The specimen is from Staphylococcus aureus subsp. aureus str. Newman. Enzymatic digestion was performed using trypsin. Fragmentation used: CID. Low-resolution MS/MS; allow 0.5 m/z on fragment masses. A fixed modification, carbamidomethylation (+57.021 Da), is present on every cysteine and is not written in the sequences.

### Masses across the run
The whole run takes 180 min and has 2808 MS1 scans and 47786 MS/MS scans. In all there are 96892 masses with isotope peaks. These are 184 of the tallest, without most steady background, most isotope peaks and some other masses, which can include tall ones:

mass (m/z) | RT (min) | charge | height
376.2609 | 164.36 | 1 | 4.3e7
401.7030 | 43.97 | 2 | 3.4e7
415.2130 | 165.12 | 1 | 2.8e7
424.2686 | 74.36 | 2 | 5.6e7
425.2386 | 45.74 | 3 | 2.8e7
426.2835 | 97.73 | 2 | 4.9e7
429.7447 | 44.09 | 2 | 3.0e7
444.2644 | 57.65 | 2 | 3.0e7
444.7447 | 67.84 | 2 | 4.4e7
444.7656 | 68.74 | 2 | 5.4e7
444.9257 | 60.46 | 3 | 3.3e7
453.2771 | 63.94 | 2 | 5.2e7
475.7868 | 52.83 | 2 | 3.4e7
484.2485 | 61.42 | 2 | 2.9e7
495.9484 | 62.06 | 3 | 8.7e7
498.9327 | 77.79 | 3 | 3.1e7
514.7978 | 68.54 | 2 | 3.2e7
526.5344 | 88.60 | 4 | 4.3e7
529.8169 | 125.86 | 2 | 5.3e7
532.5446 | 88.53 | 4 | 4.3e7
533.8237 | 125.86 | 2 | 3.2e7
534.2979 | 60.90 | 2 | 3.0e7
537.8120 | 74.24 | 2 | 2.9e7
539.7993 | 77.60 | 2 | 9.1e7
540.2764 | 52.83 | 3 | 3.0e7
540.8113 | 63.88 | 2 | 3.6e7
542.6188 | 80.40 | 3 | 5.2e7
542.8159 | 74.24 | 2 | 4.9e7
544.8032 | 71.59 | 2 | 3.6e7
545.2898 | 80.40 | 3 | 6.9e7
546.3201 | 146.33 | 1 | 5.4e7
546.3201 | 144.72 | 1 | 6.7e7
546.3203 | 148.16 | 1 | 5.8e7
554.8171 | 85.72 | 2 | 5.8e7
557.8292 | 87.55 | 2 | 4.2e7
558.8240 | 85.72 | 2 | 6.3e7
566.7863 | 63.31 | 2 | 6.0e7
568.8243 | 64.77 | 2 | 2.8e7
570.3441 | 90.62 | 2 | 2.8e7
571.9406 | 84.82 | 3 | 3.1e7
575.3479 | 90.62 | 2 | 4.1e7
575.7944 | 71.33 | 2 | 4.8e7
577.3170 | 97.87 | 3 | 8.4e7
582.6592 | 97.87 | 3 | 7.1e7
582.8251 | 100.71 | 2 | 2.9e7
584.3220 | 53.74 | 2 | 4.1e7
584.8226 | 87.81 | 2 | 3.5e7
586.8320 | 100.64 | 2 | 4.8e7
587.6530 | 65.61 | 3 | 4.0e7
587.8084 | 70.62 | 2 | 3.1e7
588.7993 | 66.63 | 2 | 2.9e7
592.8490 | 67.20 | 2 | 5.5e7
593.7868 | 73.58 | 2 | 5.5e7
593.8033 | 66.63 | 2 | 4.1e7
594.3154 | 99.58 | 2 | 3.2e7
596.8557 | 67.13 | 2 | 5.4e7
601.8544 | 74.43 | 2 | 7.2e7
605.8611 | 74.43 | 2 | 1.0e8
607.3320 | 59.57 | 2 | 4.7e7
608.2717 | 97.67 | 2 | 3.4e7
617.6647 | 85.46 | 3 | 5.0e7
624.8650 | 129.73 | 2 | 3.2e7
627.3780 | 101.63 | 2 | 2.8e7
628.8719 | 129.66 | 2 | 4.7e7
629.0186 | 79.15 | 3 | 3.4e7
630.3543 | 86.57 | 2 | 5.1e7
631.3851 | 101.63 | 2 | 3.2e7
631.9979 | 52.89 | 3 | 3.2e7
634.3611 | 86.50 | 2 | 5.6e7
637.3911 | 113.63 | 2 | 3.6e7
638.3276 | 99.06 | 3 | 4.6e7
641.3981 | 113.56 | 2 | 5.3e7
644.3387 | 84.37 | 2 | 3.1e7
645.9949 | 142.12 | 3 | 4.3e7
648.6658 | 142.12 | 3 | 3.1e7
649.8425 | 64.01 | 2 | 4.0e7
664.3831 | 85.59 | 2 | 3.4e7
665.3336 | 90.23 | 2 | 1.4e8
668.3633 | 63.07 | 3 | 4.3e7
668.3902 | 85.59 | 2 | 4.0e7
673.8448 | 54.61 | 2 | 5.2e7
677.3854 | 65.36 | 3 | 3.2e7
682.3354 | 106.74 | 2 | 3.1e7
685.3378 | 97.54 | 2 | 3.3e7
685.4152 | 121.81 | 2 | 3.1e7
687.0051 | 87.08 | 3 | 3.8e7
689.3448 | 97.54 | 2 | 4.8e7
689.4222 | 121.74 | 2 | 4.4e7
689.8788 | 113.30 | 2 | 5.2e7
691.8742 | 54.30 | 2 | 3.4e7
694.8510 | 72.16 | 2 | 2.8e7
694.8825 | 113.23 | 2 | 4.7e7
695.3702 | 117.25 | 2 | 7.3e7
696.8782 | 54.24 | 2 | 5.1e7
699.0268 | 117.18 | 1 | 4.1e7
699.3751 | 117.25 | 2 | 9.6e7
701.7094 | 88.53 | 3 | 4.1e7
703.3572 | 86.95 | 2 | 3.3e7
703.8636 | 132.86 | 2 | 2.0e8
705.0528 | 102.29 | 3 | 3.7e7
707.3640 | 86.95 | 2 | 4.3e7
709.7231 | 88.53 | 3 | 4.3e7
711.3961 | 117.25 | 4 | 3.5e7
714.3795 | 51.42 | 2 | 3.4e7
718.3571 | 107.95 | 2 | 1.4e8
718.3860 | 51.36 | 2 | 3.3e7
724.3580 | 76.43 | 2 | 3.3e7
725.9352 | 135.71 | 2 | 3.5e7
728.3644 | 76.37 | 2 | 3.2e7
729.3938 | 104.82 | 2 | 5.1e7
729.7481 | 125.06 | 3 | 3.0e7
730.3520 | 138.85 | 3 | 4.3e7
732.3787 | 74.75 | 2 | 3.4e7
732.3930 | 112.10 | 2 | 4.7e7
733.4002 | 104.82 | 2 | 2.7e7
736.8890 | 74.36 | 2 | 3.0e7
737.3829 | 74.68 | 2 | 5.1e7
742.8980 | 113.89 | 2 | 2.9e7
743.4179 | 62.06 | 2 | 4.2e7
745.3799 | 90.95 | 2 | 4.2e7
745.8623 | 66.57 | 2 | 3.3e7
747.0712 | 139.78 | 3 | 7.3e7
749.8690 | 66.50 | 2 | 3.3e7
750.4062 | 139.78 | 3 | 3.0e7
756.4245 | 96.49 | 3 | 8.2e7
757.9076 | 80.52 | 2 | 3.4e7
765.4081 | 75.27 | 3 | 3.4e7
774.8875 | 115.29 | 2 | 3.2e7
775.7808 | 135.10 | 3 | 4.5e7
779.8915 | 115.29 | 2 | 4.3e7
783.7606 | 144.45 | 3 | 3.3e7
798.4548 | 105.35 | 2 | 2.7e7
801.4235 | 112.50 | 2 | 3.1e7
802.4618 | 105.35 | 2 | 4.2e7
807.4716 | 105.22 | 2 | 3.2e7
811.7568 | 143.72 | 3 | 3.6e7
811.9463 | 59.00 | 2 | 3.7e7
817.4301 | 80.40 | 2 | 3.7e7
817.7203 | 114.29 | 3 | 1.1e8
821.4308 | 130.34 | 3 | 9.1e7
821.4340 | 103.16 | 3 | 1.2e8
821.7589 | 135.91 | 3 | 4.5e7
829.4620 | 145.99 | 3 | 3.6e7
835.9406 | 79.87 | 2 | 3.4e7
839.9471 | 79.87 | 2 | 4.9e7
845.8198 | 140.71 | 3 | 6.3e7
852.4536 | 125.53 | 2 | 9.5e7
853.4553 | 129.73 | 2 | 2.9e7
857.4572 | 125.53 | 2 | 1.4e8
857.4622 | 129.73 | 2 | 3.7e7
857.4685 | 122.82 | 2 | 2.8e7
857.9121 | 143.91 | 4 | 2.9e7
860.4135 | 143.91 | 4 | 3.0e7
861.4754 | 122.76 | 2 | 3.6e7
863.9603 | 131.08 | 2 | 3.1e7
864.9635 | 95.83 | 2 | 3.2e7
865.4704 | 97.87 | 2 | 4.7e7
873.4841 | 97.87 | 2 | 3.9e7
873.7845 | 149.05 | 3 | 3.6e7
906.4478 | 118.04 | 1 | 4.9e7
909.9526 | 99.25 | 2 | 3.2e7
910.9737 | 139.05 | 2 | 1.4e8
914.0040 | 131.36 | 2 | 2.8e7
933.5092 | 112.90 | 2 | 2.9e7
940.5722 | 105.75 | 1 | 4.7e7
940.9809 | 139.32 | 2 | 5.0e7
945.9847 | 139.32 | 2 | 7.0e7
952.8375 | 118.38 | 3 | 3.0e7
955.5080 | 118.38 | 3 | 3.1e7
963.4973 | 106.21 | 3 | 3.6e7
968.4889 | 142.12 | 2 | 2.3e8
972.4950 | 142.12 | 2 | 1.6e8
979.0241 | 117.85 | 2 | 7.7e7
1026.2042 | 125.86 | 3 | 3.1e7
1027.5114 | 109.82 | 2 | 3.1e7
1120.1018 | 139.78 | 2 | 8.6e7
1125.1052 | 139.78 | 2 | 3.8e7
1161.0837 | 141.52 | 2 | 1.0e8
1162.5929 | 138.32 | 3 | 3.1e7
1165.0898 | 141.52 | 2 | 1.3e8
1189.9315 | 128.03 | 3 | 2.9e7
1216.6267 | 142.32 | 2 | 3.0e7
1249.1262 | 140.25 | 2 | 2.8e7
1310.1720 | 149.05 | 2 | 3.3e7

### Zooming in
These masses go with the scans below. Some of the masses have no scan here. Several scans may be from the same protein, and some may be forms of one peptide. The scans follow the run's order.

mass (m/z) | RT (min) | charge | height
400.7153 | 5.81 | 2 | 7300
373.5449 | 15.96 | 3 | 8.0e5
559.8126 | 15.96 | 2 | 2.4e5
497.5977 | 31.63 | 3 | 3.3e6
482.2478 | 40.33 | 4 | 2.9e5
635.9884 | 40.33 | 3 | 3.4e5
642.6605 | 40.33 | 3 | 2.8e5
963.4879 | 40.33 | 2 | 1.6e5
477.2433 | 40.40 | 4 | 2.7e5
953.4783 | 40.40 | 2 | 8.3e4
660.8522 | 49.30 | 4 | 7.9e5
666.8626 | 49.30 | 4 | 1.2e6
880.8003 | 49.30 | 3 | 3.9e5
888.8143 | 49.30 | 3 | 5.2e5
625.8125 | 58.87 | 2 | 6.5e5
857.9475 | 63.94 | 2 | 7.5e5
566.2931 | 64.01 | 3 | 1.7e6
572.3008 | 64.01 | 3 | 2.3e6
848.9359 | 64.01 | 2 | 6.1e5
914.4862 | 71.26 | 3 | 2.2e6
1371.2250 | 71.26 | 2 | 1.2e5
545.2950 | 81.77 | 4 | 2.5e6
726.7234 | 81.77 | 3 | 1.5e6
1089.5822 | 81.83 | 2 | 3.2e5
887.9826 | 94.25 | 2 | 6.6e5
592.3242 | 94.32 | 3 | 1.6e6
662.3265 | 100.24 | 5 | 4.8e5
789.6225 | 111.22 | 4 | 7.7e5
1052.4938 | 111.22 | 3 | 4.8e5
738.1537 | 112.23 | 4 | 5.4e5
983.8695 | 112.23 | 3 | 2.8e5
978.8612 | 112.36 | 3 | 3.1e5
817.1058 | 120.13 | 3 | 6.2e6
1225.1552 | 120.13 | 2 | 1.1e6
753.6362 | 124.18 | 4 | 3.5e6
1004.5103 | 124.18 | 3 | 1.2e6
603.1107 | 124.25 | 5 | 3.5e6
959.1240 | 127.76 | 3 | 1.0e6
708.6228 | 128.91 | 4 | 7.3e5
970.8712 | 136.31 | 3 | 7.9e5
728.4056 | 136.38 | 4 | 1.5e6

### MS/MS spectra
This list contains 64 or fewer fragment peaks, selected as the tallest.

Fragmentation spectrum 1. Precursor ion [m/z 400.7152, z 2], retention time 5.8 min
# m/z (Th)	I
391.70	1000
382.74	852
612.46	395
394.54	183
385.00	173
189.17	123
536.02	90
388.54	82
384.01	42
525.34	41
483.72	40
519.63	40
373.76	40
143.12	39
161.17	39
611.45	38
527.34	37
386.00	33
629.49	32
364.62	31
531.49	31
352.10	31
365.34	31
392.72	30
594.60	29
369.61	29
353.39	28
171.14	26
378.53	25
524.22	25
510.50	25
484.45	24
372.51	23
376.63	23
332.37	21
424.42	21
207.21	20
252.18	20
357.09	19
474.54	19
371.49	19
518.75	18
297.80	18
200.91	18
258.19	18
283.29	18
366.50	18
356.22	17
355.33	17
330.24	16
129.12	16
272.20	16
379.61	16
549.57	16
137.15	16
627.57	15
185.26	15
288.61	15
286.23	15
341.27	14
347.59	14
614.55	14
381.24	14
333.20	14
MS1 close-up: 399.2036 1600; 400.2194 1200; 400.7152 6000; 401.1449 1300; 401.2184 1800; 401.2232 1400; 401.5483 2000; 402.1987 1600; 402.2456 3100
Assignments: y4 424.42 | y5 525.34 | y6 612.46 | b2 189.17 | b2-H2O 171.14 | a2 161.17 | prec-H2O++ 391.70
Assignment: STSTTAPK(+8)
Match probability: 0.98

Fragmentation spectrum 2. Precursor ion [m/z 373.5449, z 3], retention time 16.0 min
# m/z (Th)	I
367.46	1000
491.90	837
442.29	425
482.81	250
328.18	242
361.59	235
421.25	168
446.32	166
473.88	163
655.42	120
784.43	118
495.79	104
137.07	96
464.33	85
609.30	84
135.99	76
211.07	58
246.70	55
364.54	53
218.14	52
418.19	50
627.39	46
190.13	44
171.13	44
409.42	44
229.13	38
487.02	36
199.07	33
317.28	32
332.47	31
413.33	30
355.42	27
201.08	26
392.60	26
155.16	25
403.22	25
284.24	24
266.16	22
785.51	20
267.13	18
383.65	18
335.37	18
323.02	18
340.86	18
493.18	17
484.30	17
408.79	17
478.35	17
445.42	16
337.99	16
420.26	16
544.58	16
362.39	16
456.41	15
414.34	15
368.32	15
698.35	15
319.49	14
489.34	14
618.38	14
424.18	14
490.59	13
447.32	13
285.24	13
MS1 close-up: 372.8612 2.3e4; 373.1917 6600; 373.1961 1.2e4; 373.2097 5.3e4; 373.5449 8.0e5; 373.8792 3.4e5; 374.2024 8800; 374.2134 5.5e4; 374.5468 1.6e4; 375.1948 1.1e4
Assignments: y1 155.16 | y2 284.24 | y3 421.25 | y4++ 246.70 | y5 655.42 | y5++ 328.18 | y6 784.43 | y7++ 442.29 | y8++ 491.90 | b4 464.33 | b5 627.39 | b7++ 418.19 | y1-H2O 137.07 | y2-H2O 266.16 | y3-H2O 403.22 | b2-H2O 218.14 | b3-H2O 317.28 | b4-H2O 446.32 | b5-H2O 609.30 | b8-H2O++ 473.88 | b8++ or y8-H2O++ 482.81 | prec-H2O+++ 367.46 | y6 13C 785.51
Assignment: K(+8)VVEYAHEK(+8)
Match probability: 0.99

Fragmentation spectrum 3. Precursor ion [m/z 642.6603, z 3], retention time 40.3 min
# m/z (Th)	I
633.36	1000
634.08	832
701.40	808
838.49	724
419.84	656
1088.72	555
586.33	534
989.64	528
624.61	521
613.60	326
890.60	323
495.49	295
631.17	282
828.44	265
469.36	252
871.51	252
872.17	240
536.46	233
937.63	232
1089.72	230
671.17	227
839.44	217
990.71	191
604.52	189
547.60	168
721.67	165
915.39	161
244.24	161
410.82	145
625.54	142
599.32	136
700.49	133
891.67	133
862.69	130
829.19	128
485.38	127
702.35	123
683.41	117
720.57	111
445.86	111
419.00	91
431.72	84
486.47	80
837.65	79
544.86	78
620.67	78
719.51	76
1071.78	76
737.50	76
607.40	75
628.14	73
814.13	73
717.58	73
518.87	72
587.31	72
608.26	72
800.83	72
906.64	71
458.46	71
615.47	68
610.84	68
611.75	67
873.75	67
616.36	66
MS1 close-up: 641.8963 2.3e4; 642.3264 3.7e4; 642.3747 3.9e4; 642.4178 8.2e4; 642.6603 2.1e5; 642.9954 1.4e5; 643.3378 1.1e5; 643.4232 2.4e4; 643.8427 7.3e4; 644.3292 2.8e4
Assignments: y4 485.38 | y5 586.33 | y6 701.40 | y7 838.49 | y7++ 419.84 | y8 937.63 | y8++ 469.36 | y9++ 518.87 | y15++ 828.44 | y17++ 906.64 | b7 720.57 | b9 890.60 | b9++ 445.86 | b10 989.64 | b10++ 495.49 | b11 1088.72 | b11++ 544.86 | b12++ 613.60 | b13++ 671.17 | b14++ 721.67 | b16++ 814.13 | b17++ 871.51 | y6-H2O 683.41 | b11-NH3 1071.78 | b17-H2O++ 862.69 | y5 13C 587.31 | y6 13C 702.35 | y7 13C 839.44 | b9 13C 891.67 | b10 13C 990.71 | b11 13C 1089.72
Assignment: NGVGR(+10)PEGIVVHDTANDR(+10)
Match probability: 0.99

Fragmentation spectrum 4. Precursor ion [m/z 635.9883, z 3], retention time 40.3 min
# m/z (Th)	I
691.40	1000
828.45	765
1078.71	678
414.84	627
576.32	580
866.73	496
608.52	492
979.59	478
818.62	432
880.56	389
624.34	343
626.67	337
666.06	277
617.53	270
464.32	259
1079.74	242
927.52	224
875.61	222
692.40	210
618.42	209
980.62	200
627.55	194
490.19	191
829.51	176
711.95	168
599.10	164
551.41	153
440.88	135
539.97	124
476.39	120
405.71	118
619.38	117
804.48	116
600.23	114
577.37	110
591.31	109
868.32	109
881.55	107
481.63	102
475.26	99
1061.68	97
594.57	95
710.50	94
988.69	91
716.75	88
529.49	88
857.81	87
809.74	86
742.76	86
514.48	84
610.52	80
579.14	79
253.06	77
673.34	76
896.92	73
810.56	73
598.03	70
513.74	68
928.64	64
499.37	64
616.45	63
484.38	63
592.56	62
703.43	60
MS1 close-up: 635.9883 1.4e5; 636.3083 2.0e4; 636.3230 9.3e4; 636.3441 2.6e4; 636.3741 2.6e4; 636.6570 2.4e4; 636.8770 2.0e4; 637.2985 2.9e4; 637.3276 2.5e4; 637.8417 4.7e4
Assignments: y4 475.26 | y5 576.32 | y6 691.40 | y7 828.45 | y7++ 414.84 | y8 927.52 | y8++ 464.32 | y9++ 513.74 | y11++ 599.10 | y13++ 711.95 | y15++ 818.62 | y16++ 868.32 | y16+++ 579.14 | y17+++ 598.03 | b5 484.38 | b7 710.50 | b9 880.56 | b9++ 440.88 | b10 979.59 | b11 1078.71 | b12++ 608.52 | b13++ 666.06 | b14++ 716.75 | b17++ 866.73 | y6-H2O 673.34 | b11-NH3 1061.68 | b11++ or b16+++ 539.97 | y5 13C 577.37 | y7 13C 829.51 | b9 13C 881.55 | y8 13C 928.64 | b10 13C 980.62 | b11 13C 1079.74
Assignment: NGVGRPEGIVVHDTANDR
Match probability: 0.99

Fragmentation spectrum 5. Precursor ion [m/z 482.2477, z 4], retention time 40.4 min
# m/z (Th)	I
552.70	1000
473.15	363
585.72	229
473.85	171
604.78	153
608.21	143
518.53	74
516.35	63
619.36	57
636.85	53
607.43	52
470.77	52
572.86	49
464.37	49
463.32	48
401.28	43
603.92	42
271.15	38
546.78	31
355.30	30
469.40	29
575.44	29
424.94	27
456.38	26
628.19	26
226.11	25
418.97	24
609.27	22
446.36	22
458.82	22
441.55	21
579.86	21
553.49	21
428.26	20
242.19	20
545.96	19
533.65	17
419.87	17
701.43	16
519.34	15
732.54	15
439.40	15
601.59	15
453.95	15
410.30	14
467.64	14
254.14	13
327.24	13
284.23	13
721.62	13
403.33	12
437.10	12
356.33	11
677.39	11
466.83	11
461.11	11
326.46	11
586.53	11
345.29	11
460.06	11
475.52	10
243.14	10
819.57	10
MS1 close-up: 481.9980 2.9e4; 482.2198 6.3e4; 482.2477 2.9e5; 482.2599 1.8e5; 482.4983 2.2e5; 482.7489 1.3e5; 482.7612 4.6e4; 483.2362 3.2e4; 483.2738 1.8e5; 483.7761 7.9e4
Assignments: y11++ 603.92 | y15+++ 552.70 | y16+++ 585.72 | b3 271.15
Assignment: NGVGR(+10)PEGIVVHDTANDR(+10)
Match probability: 0.99

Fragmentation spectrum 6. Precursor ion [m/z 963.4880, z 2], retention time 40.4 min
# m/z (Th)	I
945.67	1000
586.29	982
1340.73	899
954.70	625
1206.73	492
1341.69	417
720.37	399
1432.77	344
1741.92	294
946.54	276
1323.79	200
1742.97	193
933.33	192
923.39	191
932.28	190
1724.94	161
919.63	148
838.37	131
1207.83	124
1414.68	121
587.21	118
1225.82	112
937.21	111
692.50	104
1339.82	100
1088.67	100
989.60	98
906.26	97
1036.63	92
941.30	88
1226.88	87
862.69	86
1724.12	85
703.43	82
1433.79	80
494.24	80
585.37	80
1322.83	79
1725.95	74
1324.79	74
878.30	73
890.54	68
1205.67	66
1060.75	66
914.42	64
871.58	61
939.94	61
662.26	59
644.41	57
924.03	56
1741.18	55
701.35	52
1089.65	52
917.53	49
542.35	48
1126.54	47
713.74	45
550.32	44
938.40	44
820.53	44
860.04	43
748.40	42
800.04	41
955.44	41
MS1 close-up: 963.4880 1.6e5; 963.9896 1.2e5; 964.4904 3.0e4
The same neutral mass as scan 3, at another charge and at about the same time. The peaks in common include scan 3's b7, b9, b10, b11, b17++, y5, y6 and y7.
Assignments: y5 586.29 | y6 701.35 | y7 838.37 | y9 1036.63 | y11 1206.73 | y13 1432.77 | y14++ 800.04 | b5 494.24 | b7 720.37 | b9 890.54 | b10 989.60 | b11 1088.67 | b12 1225.82 | b13 1340.73 | b17 1741.92 | b17++ 871.58 | y13-H2O 1414.68 | b7-NH3 703.43 | b13-H2O 1322.83 | b13-NH3 1323.79 | b17-NH3 1724.94 | a7 692.50 | prec-H2O++ 954.70 | y5 13C 587.21 | b11 13C 1089.65 | y11 13C 1207.83 | b12 13C 1226.88 | b13-NH3 13C 1324.79 | b13 13C 1341.69 | y13 13C 1433.79 | b17-NH3 13C 1725.95 | b17 13C 1742.97
Assignment: NGVGR(+10)PEGIVVHDTANDR(+10)
Match probability: 0.99

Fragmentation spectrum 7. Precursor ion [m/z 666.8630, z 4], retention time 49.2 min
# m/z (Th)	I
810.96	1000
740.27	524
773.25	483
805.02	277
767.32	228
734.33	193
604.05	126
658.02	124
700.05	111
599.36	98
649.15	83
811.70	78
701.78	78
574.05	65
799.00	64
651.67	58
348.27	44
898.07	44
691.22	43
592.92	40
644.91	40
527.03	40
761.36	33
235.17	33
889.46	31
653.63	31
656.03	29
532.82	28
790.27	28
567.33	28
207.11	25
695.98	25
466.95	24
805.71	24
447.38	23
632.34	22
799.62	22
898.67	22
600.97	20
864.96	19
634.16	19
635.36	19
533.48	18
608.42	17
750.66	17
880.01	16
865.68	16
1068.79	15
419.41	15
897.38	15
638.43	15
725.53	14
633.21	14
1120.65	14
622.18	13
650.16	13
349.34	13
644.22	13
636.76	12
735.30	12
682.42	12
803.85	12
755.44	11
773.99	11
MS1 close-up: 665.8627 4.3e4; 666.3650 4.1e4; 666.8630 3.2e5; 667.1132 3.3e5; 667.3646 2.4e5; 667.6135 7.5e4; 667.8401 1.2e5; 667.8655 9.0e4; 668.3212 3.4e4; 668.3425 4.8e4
Assignments: y12++ 651.67 | y13++ 700.05 | y15++ 799.00 | y21+++ 740.27 | y22+++ 773.25 | y23+++ 810.96 | b2 235.17 | b3 348.27 | b4 447.38 | b7 734.33 | y5-H2O 567.33 | y22-H2O+++ 767.32 | y23-H2O+++ 805.02 | a2 207.11 | y17+++ or b17+++ 599.36 | b7 13C 735.30
Assignment: AYLVDTAK(+8)PTPTPTPK(+8)PSTPTTNNK(+8)
Match probability: 0.99

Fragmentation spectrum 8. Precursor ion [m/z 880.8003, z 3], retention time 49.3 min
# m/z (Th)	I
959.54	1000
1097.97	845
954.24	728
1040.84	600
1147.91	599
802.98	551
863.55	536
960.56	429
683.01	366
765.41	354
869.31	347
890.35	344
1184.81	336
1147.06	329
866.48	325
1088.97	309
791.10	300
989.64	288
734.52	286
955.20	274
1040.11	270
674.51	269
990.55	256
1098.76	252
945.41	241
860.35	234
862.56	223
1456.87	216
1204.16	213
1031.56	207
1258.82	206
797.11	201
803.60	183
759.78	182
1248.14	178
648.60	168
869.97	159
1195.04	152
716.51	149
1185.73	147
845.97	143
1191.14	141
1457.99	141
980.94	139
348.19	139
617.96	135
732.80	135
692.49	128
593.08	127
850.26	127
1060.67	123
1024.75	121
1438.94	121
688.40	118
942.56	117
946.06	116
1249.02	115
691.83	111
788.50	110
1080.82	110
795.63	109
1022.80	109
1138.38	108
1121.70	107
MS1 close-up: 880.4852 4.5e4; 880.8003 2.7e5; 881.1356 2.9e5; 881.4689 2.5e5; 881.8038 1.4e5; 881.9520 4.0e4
Compared with scan 7, the neutral mass is about 24.04 Da lighter. Recurring here: scan 7's b3 and b7. Moved by the same mass, divided by the ion's charge: that scan's y22+++ to 765.41, y23+++ to 802.98.
Assignments: y6 674.51 | y9 959.54 | y11 1184.81 | y11++ 593.08 | y15++ 791.10 | y18++ 954.24 | y19++ 989.64 | y20++ 1040.11 | y21++ 1097.97 | y22++ 1147.06 | y22+++ 765.41 | y23+++ 802.98 | b3 348.19 | b7 734.52 | b10 1060.67 | b12 1258.82 | b14 1456.87 | b24++ 1248.14 | y22-H2O++ 1138.38 | b7-H2O 716.51 | y8 or b8 862.56 | b17++ or y17++ 890.35 | y9-NH3 or b9-NH3 942.56 | y9 13C 960.56 | y11 13C 1185.73 | b14 13C 1457.99
Assignment: AYLVDTAKPTPTPTPKPSTPTTNNK
Match probability: 0.99

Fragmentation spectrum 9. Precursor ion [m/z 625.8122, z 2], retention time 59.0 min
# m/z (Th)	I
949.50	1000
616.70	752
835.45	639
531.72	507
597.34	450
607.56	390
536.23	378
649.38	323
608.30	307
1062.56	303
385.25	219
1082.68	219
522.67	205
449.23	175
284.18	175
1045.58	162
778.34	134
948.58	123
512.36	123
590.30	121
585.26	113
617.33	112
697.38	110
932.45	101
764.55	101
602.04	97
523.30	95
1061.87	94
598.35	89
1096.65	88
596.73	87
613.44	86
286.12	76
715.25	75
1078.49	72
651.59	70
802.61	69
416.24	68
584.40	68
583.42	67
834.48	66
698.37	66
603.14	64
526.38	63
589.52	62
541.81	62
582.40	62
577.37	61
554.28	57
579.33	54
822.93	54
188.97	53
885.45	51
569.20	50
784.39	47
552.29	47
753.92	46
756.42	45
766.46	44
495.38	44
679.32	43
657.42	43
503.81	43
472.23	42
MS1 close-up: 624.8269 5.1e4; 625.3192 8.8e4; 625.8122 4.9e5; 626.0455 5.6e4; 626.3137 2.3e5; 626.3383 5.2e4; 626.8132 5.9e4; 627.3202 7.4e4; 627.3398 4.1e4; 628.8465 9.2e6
Assignments: y2 286.12 | y3 449.23 | y4 536.23 | y5 649.38 | y6 778.34 | y7 835.45 | y8 949.50 | y9 1062.56 | y9++ 531.72 | y10++ 582.40 | b2 188.97 | b4 416.24 | b7 715.25 | b10 1096.65 | y8-NH3 932.45 | y9-NH3 1045.58 | b3-H2O 284.18 | b6-H2O 584.40 | b6-NH3 585.26 | b7-H2O 697.38 | b8-H2O 784.39 | b10-H2O 1078.49 | prec-H2O++ 616.70
Assignment: STINGEISYMK(+8)
Match probability: 0.99

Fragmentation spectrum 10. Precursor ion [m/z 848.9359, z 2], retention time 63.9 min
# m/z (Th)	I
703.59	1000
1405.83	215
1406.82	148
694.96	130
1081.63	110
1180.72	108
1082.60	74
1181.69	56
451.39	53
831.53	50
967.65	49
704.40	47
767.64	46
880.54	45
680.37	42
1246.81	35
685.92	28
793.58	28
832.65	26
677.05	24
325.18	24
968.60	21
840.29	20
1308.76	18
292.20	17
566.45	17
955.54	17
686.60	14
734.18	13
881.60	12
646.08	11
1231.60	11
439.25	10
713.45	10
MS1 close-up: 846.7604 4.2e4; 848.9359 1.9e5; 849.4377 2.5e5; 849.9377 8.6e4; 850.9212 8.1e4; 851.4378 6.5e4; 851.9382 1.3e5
Assignments: y3 451.39 | y4 566.45 | y5 680.37 | y6 793.58 | y7 880.54 | y8 967.65 | y9 1081.63 | y10 1180.72 | y11 1308.76 | y12 1405.83 | y12++ 703.59 | y13++ 767.64 | b11 1246.81 | b6-NH3 713.45 | y7 13C 881.60 | y8 13C 968.60 | y9 13C 1082.60 | y10 13C 1181.69 | y12 13C 1406.82
Assignment: YKPQVNSSINDYIR
Match probability: 0.99

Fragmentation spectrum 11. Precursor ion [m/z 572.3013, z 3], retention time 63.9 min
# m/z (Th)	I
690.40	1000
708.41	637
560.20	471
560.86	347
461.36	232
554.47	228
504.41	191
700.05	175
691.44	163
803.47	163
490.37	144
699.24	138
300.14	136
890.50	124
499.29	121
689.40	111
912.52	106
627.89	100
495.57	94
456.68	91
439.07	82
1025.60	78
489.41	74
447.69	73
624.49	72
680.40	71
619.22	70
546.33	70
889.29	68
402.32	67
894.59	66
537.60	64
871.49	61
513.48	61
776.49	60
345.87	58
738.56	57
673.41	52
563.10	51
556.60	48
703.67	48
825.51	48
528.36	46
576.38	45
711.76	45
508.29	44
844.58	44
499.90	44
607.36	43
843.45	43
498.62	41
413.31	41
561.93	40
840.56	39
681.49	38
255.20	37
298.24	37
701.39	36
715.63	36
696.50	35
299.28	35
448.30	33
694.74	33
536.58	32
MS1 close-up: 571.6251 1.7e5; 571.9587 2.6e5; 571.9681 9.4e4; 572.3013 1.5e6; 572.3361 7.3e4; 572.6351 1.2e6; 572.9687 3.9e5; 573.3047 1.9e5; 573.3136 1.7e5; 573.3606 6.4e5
Assignments: y2 298.24 | y3 461.36 | y4 576.38 | y5 690.40 | y6 803.47 | y7 890.50 | y8++ 489.41 | y9++ 546.33 | y12++ 708.41 | y13++ 776.49 | b2 300.14 | b5 624.49 | b6 738.56 | b7 825.51 | b7++ 413.31 | b8 912.52 | b8++ 456.68 | b9 1025.60 | b9++ 513.48 | b11++ 627.89 | y5-NH3 673.41 | b4-NH3 508.29 | b5-NH3 607.36 | b9-H2O++ 504.41 | y5 13C 691.44
Assignment: YK(+8)PQVNSSINDYIR(+10)
Match probability: 0.99

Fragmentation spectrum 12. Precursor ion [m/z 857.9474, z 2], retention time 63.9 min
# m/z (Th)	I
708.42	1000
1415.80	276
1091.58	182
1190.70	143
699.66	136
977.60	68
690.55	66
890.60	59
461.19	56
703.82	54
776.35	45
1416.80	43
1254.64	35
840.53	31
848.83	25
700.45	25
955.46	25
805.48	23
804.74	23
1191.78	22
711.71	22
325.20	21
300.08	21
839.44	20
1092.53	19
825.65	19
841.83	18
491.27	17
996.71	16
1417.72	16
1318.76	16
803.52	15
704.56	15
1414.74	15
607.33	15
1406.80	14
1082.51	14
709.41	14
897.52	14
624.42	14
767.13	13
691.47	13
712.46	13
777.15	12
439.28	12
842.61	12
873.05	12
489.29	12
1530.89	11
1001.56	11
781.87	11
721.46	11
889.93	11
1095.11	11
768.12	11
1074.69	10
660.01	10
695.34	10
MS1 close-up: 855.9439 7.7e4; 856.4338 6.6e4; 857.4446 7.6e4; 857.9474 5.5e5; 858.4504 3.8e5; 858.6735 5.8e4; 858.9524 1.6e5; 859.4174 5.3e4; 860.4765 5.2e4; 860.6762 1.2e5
The same neutral mass as scan 11, at another charge and at about the same time. Recurring here: scan 11's b2, y3, y5, y7, y12++ and y13++.
Assignments: y3 461.19 | y5 690.55 | y7 890.60 | y8 977.60 | y9 1091.58 | y10 1190.70 | y12 1415.80 | y12++ 708.42 | y13++ 776.35 | b2 300.08 | b11 1254.64 | y12-H2O++ 699.66 | y5 13C 691.47 | y9 13C 1092.53 | y10 13C 1191.78 | y12 13C 1416.80
Assignment: YK(+8)PQVNSSINDYIR(+10)
Match probability: 0.99

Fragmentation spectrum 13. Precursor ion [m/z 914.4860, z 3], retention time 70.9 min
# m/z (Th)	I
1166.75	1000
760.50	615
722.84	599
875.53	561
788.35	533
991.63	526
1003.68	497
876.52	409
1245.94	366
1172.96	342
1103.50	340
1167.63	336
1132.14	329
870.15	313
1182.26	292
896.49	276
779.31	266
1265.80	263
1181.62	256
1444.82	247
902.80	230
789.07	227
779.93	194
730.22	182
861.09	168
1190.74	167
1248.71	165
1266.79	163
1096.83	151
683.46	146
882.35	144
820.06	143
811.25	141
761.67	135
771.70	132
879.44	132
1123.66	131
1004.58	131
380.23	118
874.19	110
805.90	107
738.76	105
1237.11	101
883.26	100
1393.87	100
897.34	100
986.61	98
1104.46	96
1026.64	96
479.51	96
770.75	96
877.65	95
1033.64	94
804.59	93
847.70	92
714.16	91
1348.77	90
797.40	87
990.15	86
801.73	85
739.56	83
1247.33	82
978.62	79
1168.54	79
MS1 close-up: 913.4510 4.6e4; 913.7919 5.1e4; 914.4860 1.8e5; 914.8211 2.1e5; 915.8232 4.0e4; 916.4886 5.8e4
Assignments: y3 380.23 | y4 479.51 | y7 760.50 | y8 875.53 | y9 1003.68 | y10 1166.75 | y11 1265.80 | y12 1393.87 | y15++ 820.06 | y20++ 1096.83 | b10 1103.50 | b11 1190.74 | b13 1348.77 | b15++ 788.35 | b16++ 870.15 | b18++ 991.63 | b21++ 1132.14 | b22++ 1181.62 | b23++ 1245.94 | y9-NH3 986.61 | y11-NH3 1248.71 | b16-H2O++ 861.09 | y7 13C 761.67 | y9 13C 1004.58 | b10 13C 1104.46 | y10 13C 1167.63 | y11 13C 1266.79
Assignment: AEVK(+8)NPTQNISGTQVYQDPAIVQPK(+8)
Match probability: 0.99

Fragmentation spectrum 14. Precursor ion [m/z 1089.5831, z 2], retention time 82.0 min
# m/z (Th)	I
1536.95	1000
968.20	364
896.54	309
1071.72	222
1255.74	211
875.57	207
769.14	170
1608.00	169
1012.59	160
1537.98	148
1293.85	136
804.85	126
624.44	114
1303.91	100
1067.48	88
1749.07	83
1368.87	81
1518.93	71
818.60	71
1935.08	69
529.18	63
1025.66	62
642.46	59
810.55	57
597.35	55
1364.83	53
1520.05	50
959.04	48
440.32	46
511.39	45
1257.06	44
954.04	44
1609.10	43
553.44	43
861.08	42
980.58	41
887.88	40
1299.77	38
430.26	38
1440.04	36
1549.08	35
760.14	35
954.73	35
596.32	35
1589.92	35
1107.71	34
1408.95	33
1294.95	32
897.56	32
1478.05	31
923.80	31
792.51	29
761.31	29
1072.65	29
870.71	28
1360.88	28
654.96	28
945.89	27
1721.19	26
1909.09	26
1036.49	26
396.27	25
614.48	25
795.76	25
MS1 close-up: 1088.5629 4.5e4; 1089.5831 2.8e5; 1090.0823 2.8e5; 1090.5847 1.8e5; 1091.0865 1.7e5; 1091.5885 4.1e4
Assignments: y7 818.60 | y8 875.57 | y9 1012.59 | y12 1255.74 | y13 1368.87 | y15 1536.95 | y15++ 769.14 | y16 1608.00 | y16++ 804.85 | y17++ 861.08 | y18++ 896.54 | y19++ 954.04 | b7 642.46 | b9 810.55 | b11 980.58 | b12 1067.48 | b14 1303.91 | b15 1360.88 | b18 1749.07 | b20 1935.08 | b20++ 968.20 | y15-H2O 1518.93 | y16-H2O 1589.92 | b5-H2O 440.32 | b6-H2O 553.44 | b7-H2O 624.44 | b9-H2O 792.51 | a7 614.48 | y15-H2O 13C 1520.05 | y15 13C 1537.98 | y16 13C 1609.10
Assignment: TGIDALAPALGSVHGPYKGEPK
Match probability: 0.99

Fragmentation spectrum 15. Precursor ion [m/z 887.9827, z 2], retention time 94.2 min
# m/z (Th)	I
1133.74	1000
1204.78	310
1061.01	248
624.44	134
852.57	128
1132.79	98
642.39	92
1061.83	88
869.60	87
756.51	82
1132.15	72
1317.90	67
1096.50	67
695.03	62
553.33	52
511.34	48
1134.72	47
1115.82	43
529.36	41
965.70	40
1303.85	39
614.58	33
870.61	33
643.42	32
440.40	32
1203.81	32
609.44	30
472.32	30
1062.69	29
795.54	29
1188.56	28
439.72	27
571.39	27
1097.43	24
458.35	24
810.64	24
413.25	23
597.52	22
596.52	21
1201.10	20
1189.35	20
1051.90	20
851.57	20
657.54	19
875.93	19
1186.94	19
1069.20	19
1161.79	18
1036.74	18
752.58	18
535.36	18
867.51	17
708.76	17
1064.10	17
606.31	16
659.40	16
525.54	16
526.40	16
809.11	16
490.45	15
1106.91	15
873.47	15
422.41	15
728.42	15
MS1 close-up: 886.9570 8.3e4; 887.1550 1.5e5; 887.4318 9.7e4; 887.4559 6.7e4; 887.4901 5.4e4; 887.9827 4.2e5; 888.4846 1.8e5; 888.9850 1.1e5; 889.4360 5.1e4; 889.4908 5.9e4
Compared with scan 14, the neutral mass is about 403.20 Da lighter. Recurring here: that scan's b7, b9 and b14. Moved by the same mass: scan 14's y8 to 472.32 (y4 here), y9 to 609.44 (y5 here), y12 to 852.57 (y8 here), y13 to 965.70 (y9 here), y15 to 1133.74 (y11 here).
Assignments: y4 472.32 | y5 609.44 | y7 795.54 | y8 852.57 | y9 965.70 | y11 1133.74 | y12 1204.78 | y13 1317.90 | y14++ 695.03 | b5 458.35 | b6 571.39 | b7 642.39 | b9 810.64 | b14 1303.85 | y11-H2O 1115.82 | b5-H2O 440.40 | b6-H2O 553.33 | b7-H2O 624.44 | a7 614.58 | b7 13C 643.42 | y11 13C 1134.72
Assignment: TGIDALAPALGSVHGPYK(+8)
Match probability: 0.99

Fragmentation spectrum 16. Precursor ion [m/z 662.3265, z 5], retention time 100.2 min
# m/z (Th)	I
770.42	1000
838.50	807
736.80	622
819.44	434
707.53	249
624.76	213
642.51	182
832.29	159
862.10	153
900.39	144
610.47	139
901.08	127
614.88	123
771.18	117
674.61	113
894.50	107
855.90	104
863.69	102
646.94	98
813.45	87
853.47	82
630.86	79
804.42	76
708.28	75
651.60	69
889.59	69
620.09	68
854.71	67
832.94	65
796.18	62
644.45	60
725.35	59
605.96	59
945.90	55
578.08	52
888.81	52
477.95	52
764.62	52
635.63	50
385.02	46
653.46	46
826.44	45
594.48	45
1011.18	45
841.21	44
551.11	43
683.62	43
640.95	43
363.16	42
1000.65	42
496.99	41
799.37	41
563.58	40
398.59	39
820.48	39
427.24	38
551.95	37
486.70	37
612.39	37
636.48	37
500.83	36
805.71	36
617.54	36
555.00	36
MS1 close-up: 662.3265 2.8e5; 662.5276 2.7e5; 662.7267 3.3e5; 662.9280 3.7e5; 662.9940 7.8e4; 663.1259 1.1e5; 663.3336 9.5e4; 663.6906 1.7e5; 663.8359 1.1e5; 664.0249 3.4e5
Assignments: y18++ 1011.18 | y18+++ 674.61 | y19+++ 707.53 | y20+++ 736.80 | y21+++ 770.42 | y22+++ 819.44 | y24+++ 862.10 | y25+++ 900.39 | b5 610.47 | b6 725.35 | b8 853.47 | y23+++ or b23-H2O+++ 838.50
Assignment: CK(+8)EAIDAGFTSVMIDASHSPFEENVATTK(+8)K(+8)
Match probability: 0.90

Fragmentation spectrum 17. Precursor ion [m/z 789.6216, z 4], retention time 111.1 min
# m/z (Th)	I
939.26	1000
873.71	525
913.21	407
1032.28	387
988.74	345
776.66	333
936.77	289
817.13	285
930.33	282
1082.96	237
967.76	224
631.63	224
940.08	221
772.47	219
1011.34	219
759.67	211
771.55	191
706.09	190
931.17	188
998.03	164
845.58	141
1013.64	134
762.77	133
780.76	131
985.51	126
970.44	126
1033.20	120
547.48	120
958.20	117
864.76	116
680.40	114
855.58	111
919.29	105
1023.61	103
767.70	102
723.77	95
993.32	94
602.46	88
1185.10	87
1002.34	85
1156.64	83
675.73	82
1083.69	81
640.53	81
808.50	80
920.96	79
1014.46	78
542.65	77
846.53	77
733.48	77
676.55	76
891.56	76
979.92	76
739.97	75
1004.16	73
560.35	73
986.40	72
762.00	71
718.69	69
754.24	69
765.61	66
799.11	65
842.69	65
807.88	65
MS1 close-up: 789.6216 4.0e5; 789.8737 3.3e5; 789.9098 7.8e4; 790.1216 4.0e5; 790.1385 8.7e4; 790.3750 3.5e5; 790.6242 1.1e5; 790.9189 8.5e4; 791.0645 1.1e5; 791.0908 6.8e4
Assignments: y8 891.56 | y12++ 680.40 | y14++ 759.67 | y15++ 817.13 | y16++ 873.71 | y17++ 939.26 | y18++ 988.74 | y19++ 1032.28 | b5 602.46 | b10++ 547.48 | b12++ 640.53 | b13++ 706.09 | b16++ 855.58 | b18++ 967.76 | b19++ 1011.34
Assignment: CKEAIDAGFTSVMIDASHSPFEENVATTK
Match probability: 0.99

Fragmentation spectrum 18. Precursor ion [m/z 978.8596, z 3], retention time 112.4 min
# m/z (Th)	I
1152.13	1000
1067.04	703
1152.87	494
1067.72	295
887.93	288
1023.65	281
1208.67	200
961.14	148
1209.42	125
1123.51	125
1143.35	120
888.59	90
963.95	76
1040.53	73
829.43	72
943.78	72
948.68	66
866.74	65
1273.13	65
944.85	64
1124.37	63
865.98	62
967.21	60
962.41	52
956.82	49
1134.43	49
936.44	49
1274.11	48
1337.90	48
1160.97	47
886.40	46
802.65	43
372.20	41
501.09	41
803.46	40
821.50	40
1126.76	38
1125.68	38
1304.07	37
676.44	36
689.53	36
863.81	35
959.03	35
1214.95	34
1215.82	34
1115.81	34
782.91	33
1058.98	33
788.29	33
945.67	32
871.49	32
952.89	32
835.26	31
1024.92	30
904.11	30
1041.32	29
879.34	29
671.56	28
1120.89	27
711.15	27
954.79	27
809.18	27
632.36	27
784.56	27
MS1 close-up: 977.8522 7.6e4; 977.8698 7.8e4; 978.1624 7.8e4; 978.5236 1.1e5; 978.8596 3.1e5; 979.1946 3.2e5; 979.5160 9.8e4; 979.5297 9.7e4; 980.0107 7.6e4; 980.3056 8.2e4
Assignments: no ion series assigned
Assignment: unidentified

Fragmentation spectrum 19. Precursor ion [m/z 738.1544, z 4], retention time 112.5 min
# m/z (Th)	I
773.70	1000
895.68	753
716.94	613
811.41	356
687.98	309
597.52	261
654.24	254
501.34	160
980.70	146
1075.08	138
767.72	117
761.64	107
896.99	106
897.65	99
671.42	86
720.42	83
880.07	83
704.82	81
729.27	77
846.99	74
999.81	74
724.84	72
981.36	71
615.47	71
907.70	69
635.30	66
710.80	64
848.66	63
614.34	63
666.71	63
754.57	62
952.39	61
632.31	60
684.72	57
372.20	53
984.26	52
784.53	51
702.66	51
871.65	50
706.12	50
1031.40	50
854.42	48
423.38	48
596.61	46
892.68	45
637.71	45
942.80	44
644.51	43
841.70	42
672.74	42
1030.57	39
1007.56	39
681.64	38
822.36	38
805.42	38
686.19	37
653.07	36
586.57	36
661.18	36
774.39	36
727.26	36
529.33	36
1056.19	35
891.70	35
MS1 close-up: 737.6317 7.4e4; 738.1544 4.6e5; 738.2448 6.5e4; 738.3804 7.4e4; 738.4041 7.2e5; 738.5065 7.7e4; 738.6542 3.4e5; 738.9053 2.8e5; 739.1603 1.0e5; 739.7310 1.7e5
Assignments: y16++ 846.99 | y17++ 895.68 | y17+++ 597.52 | y19++ 980.70 | y19+++ 654.24 | y20+++ 687.98 | y21++ 1075.08 | y21+++ 716.94 | y23+++ 773.70 | y24+++ 811.41 | b5 632.31 | b6-H2O 671.42 | b17-H2O++ 880.07
Assignment: EMEEIGLSTGLPLVLHGGTGIPTK(+8)DIQK(+8)
Match probability: 0.99

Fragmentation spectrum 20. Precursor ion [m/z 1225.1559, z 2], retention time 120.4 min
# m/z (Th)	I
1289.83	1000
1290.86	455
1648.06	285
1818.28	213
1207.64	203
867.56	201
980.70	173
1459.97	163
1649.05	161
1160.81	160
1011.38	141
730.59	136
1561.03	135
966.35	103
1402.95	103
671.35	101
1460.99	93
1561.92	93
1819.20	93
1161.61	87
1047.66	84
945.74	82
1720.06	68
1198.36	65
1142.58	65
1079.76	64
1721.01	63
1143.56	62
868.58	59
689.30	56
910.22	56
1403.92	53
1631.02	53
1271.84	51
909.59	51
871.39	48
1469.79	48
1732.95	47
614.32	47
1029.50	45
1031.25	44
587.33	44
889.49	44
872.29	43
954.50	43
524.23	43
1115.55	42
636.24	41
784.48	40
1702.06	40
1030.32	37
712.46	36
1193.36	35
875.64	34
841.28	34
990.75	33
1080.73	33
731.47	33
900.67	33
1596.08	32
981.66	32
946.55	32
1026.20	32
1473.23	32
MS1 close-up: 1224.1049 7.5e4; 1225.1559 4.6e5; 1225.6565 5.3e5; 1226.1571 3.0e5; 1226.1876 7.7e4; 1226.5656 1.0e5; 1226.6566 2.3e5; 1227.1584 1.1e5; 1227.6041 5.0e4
Assignments: y9 867.56 | y10 980.70 | y11 1079.76 | y13 1289.83 | y14 1402.95 | y15 1459.97 | y16 1561.03 | y17 1648.06 | y19 1818.28 | y19++ 909.59 | y20++ 966.35 | b6 689.30 | b8 889.49 | b10 1047.66 | b14 1469.79 | b16 1720.06 | y8-H2O 712.46 | y13-H2O 1271.84 | y17-NH3 1631.02 | y19-H2O++ 900.67 | b5-H2O 614.32 | b6-H2O 671.35 | b7-H2O 784.48 | b8-H2O 871.39 | b10-H2O 1029.50 | b11-H2O 1142.58 | b16-H2O 1702.06 | y8 or y15++ 730.59 | b11 or y23++ 1160.81 | y9 13C 868.58 | y10 13C 981.66 | b10-H2O 13C 1030.32 | y11 13C 1080.73 | y13 13C 1290.86 | y14 13C 1403.92 | y15 13C 1460.99 | y16 13C 1561.92 | y17 13C 1649.05 | b16 13C 1721.01 | y19 13C 1819.20
Assignment: EMEEIGLSTGLPLVLHGGTGIPTK
Match probability: 0.99

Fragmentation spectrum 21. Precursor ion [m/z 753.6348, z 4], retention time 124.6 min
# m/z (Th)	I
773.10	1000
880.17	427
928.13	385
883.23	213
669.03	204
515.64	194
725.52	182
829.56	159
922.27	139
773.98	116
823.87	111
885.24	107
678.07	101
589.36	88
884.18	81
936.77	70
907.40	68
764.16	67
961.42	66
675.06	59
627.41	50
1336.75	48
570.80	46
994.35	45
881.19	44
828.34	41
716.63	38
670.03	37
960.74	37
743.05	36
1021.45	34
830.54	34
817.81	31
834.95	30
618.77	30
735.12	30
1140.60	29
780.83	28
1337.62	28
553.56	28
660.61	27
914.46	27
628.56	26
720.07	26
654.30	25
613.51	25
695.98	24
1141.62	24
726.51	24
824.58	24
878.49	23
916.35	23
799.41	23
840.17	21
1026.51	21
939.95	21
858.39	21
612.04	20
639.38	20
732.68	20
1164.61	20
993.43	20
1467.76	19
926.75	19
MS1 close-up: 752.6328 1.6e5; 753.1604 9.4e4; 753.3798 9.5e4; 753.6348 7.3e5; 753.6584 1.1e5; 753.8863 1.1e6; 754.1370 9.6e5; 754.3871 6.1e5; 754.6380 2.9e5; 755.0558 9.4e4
Assignments: y7 799.41 | y8 914.46 | y10 1164.61 | y14++ 773.10 | y14+++ 515.64 | y15++ 829.56 | y16++ 880.17 | y17++ 936.77 | y25+++ 928.13 | b9 1026.51 | b10 1140.60 | b12++ 678.07 | b13 1467.76 | b12-H2O++ 669.03 | b13-H2O++ 725.52 | b15-H2O++ or b15-NH3++ 823.87 | y24+++ or a8 885.24 | b10 13C 1141.62
Assignment: MVEGLMHDLNITIPVAIHLDHGSSFEK(+8)
Match probability: 0.99

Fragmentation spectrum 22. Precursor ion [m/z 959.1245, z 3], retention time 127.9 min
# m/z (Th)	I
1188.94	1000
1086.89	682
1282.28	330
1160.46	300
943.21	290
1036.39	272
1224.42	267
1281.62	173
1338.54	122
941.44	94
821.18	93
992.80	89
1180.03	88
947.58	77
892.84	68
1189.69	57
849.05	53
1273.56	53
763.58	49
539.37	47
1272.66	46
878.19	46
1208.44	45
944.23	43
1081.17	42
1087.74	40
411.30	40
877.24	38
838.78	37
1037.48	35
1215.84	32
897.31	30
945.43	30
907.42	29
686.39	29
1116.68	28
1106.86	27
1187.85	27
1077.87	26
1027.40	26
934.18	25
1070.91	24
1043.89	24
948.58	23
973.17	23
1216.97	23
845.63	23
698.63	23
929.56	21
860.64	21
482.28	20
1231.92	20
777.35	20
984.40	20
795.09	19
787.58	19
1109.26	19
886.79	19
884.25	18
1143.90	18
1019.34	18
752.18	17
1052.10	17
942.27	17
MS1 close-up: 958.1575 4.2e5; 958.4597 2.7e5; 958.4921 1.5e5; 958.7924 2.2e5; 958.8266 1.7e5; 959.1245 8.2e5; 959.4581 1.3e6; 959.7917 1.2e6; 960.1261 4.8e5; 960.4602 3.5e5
Assignments: y14++ 763.58 | y15++ 821.18 | y17++ 943.21 | y18++ 992.80 | y19++ 1036.39 | y20++ 1086.89 | y21++ 1160.46 | y22++ 1188.94 | y24++ 1281.62 | y25++ 1338.54 | b5-H2O 482.28 | b7-H2O 686.39 | y22-NH3++ or y22-H2O++ 1180.03 | y23++ or b23++ 1224.42
Assignment: EAIDAGFTSVMIDASHSPFEENVATTK(+8)
Match probability: 0.99

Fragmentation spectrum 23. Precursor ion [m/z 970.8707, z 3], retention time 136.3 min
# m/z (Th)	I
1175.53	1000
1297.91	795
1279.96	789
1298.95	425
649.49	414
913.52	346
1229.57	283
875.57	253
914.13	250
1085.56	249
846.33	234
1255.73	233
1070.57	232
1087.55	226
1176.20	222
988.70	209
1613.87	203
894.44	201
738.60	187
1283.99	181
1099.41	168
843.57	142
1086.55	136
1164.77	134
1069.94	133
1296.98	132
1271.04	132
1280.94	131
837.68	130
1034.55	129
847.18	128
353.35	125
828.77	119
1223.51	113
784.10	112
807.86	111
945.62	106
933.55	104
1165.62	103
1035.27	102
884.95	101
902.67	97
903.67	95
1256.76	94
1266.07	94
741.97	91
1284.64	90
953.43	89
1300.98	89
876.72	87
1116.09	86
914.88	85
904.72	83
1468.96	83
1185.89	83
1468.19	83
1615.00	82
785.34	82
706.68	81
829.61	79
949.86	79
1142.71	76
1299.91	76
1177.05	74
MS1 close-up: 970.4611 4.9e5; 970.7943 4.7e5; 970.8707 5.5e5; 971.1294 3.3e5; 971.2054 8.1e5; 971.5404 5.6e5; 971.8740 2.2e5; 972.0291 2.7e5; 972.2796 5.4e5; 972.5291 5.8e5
Assignments: y3 353.35 | y8 738.60 | y9 875.57 | y10 988.70 | y13 1297.91 | y13++ 649.49 | y17++ 828.77 | y18++ 884.95 | y19++ 913.52 | y21++ 1034.55 | y22++ 1099.41 | y23++ 1164.77 | y24++ 1229.57 | y27+++ 933.55 | b7 843.57 | b9 1085.56 | b10 1142.71 | b11 1255.73 | b15 1613.87 | b15++ 807.86 | b21++ 1116.09 | b24++ 1223.51 | b25++ 1279.96 | b14-H2O++ 741.97 | b23-H2O++ 1185.89 | y11 or b20++ 1087.55 | y9 13C 876.72 | b9 13C 1086.55 | b11 13C 1256.76 | y13 13C 1298.95 | b15 13C 1615.00
Assignment: LGFK(+8)EMEEIGLSTGLPLVLHGGTGIPTK(+8)
Match probability: 0.99

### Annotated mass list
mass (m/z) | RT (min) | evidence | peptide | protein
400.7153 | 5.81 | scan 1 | STSTTAPK(+8) | atl
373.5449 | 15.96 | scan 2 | K(+8)VVEYAHEK(+8) | fba
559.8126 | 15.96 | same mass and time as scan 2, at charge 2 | K(+8)VVEYAHEK(+8) | fba
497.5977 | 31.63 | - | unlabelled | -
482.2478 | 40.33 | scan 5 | NGVGR(+10)PEGIVVHDTANDR(+10) | atl
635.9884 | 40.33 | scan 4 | NGVGRPEGIVVHDTANDR | atl
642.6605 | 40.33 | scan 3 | NGVGR(+10)PEGIVVHDTANDR(+10) | atl
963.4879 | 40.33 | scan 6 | NGVGR(+10)PEGIVVHDTANDR(+10) | atl
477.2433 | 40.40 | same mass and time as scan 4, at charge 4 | NGVGRPEGIVVHDTANDR | atl
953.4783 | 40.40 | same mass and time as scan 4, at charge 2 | NGVGRPEGIVVHDTANDR | atl
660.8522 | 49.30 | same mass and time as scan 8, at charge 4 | AYLVDTAKPTPTPTPKPSTPTTNNK | a variant or close relative of atl
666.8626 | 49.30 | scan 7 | AYLVDTAK(+8)PTPTPTPK(+8)PSTPTTNNK(+8) | a variant or close relative of atl
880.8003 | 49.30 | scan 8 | AYLVDTAKPTPTPTPKPSTPTTNNK | a variant or close relative of atl
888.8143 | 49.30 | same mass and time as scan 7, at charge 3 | AYLVDTAK(+8)PTPTPTPK(+8)PSTPTTNNK(+8) | a variant or close relative of atl
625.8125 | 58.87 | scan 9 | STINGEISYMK(+8) | atl
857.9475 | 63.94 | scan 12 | YK(+8)PQVNSSINDYIR(+10) | atl
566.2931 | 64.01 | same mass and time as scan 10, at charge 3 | YKPQVNSSINDYIR | atl
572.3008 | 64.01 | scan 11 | YK(+8)PQVNSSINDYIR(+10) | atl
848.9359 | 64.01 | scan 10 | YKPQVNSSINDYIR | atl
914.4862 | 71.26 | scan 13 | AEVK(+8)NPTQNISGTQVYQDPAIVQPK(+8) | atl
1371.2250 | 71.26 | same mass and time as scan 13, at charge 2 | AEVK(+8)NPTQNISGTQVYQDPAIVQPK(+8) | atl
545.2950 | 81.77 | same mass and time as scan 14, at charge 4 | TGIDALAPALGSVHGPYKGEPK | fba
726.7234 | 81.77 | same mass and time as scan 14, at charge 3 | TGIDALAPALGSVHGPYKGEPK | fba
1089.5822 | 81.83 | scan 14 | TGIDALAPALGSVHGPYKGEPK | fba
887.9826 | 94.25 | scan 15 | TGIDALAPALGSVHGPYK(+8) | fba
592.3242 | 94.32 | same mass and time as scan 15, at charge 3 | TGIDALAPALGSVHGPYK(+8) | fba
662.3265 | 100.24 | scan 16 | CK(+8)EAIDAGFTSVMIDASHSPFEENVATTK(+8)K(+8) | fba
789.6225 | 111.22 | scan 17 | CKEAIDAGFTSVMIDASHSPFEENVATTK | fba
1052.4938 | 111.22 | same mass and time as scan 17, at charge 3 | CKEAIDAGFTSVMIDASHSPFEENVATTK | fba
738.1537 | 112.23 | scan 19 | EMEEIGLSTGLPLVLHGGTGIPTK(+8)DIQK(+8) | fba
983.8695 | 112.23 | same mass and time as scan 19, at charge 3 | EMEEIGLSTGLPLVLHGGTGIPTK(+8)DIQK(+8) | fba
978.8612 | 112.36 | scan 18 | unlabelled | -
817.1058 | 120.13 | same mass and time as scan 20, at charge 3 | EMEEIGLSTGLPLVLHGGTGIPTK | fba
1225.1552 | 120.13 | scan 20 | EMEEIGLSTGLPLVLHGGTGIPTK | fba
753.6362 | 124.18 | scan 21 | MVEGLMHDLNITIPVAIHLDHGSSFEK(+8) | fba
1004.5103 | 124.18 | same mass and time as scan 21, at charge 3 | MVEGLMHDLNITIPVAIHLDHGSSFEK(+8) | fba
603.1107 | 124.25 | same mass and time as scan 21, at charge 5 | MVEGLMHDLNITIPVAIHLDHGSSFEK(+8) | fba
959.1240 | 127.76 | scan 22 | EAIDAGFTSVMIDASHSPFEENVATTK(+8) | fba
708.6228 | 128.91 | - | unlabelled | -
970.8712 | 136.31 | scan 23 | LGFK(+8)EMEEIGLSTGLPLVLHGGTGIPTK(+8) | fba
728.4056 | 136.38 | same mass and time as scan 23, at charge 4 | LGFK(+8)EMEEIGLSTGLPLVLHGGTGIPTK(+8) | fba

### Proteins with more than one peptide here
- Scans 1, 3, 4, 5, 6, 7, 8, 9, 10, 11, 12 and 13: 6 peptides of Bifunctional autolysin (atl, P0C5Z8) or of its close relatives.
- Scans 2, 14, 15, 16, 17, 19, 20, 21, 22 and 23: 10 peptides of Fructose-bisphosphate aldolase (fba, P67477). These scans cover residues 66-130 and 168-221 of its 286 residues.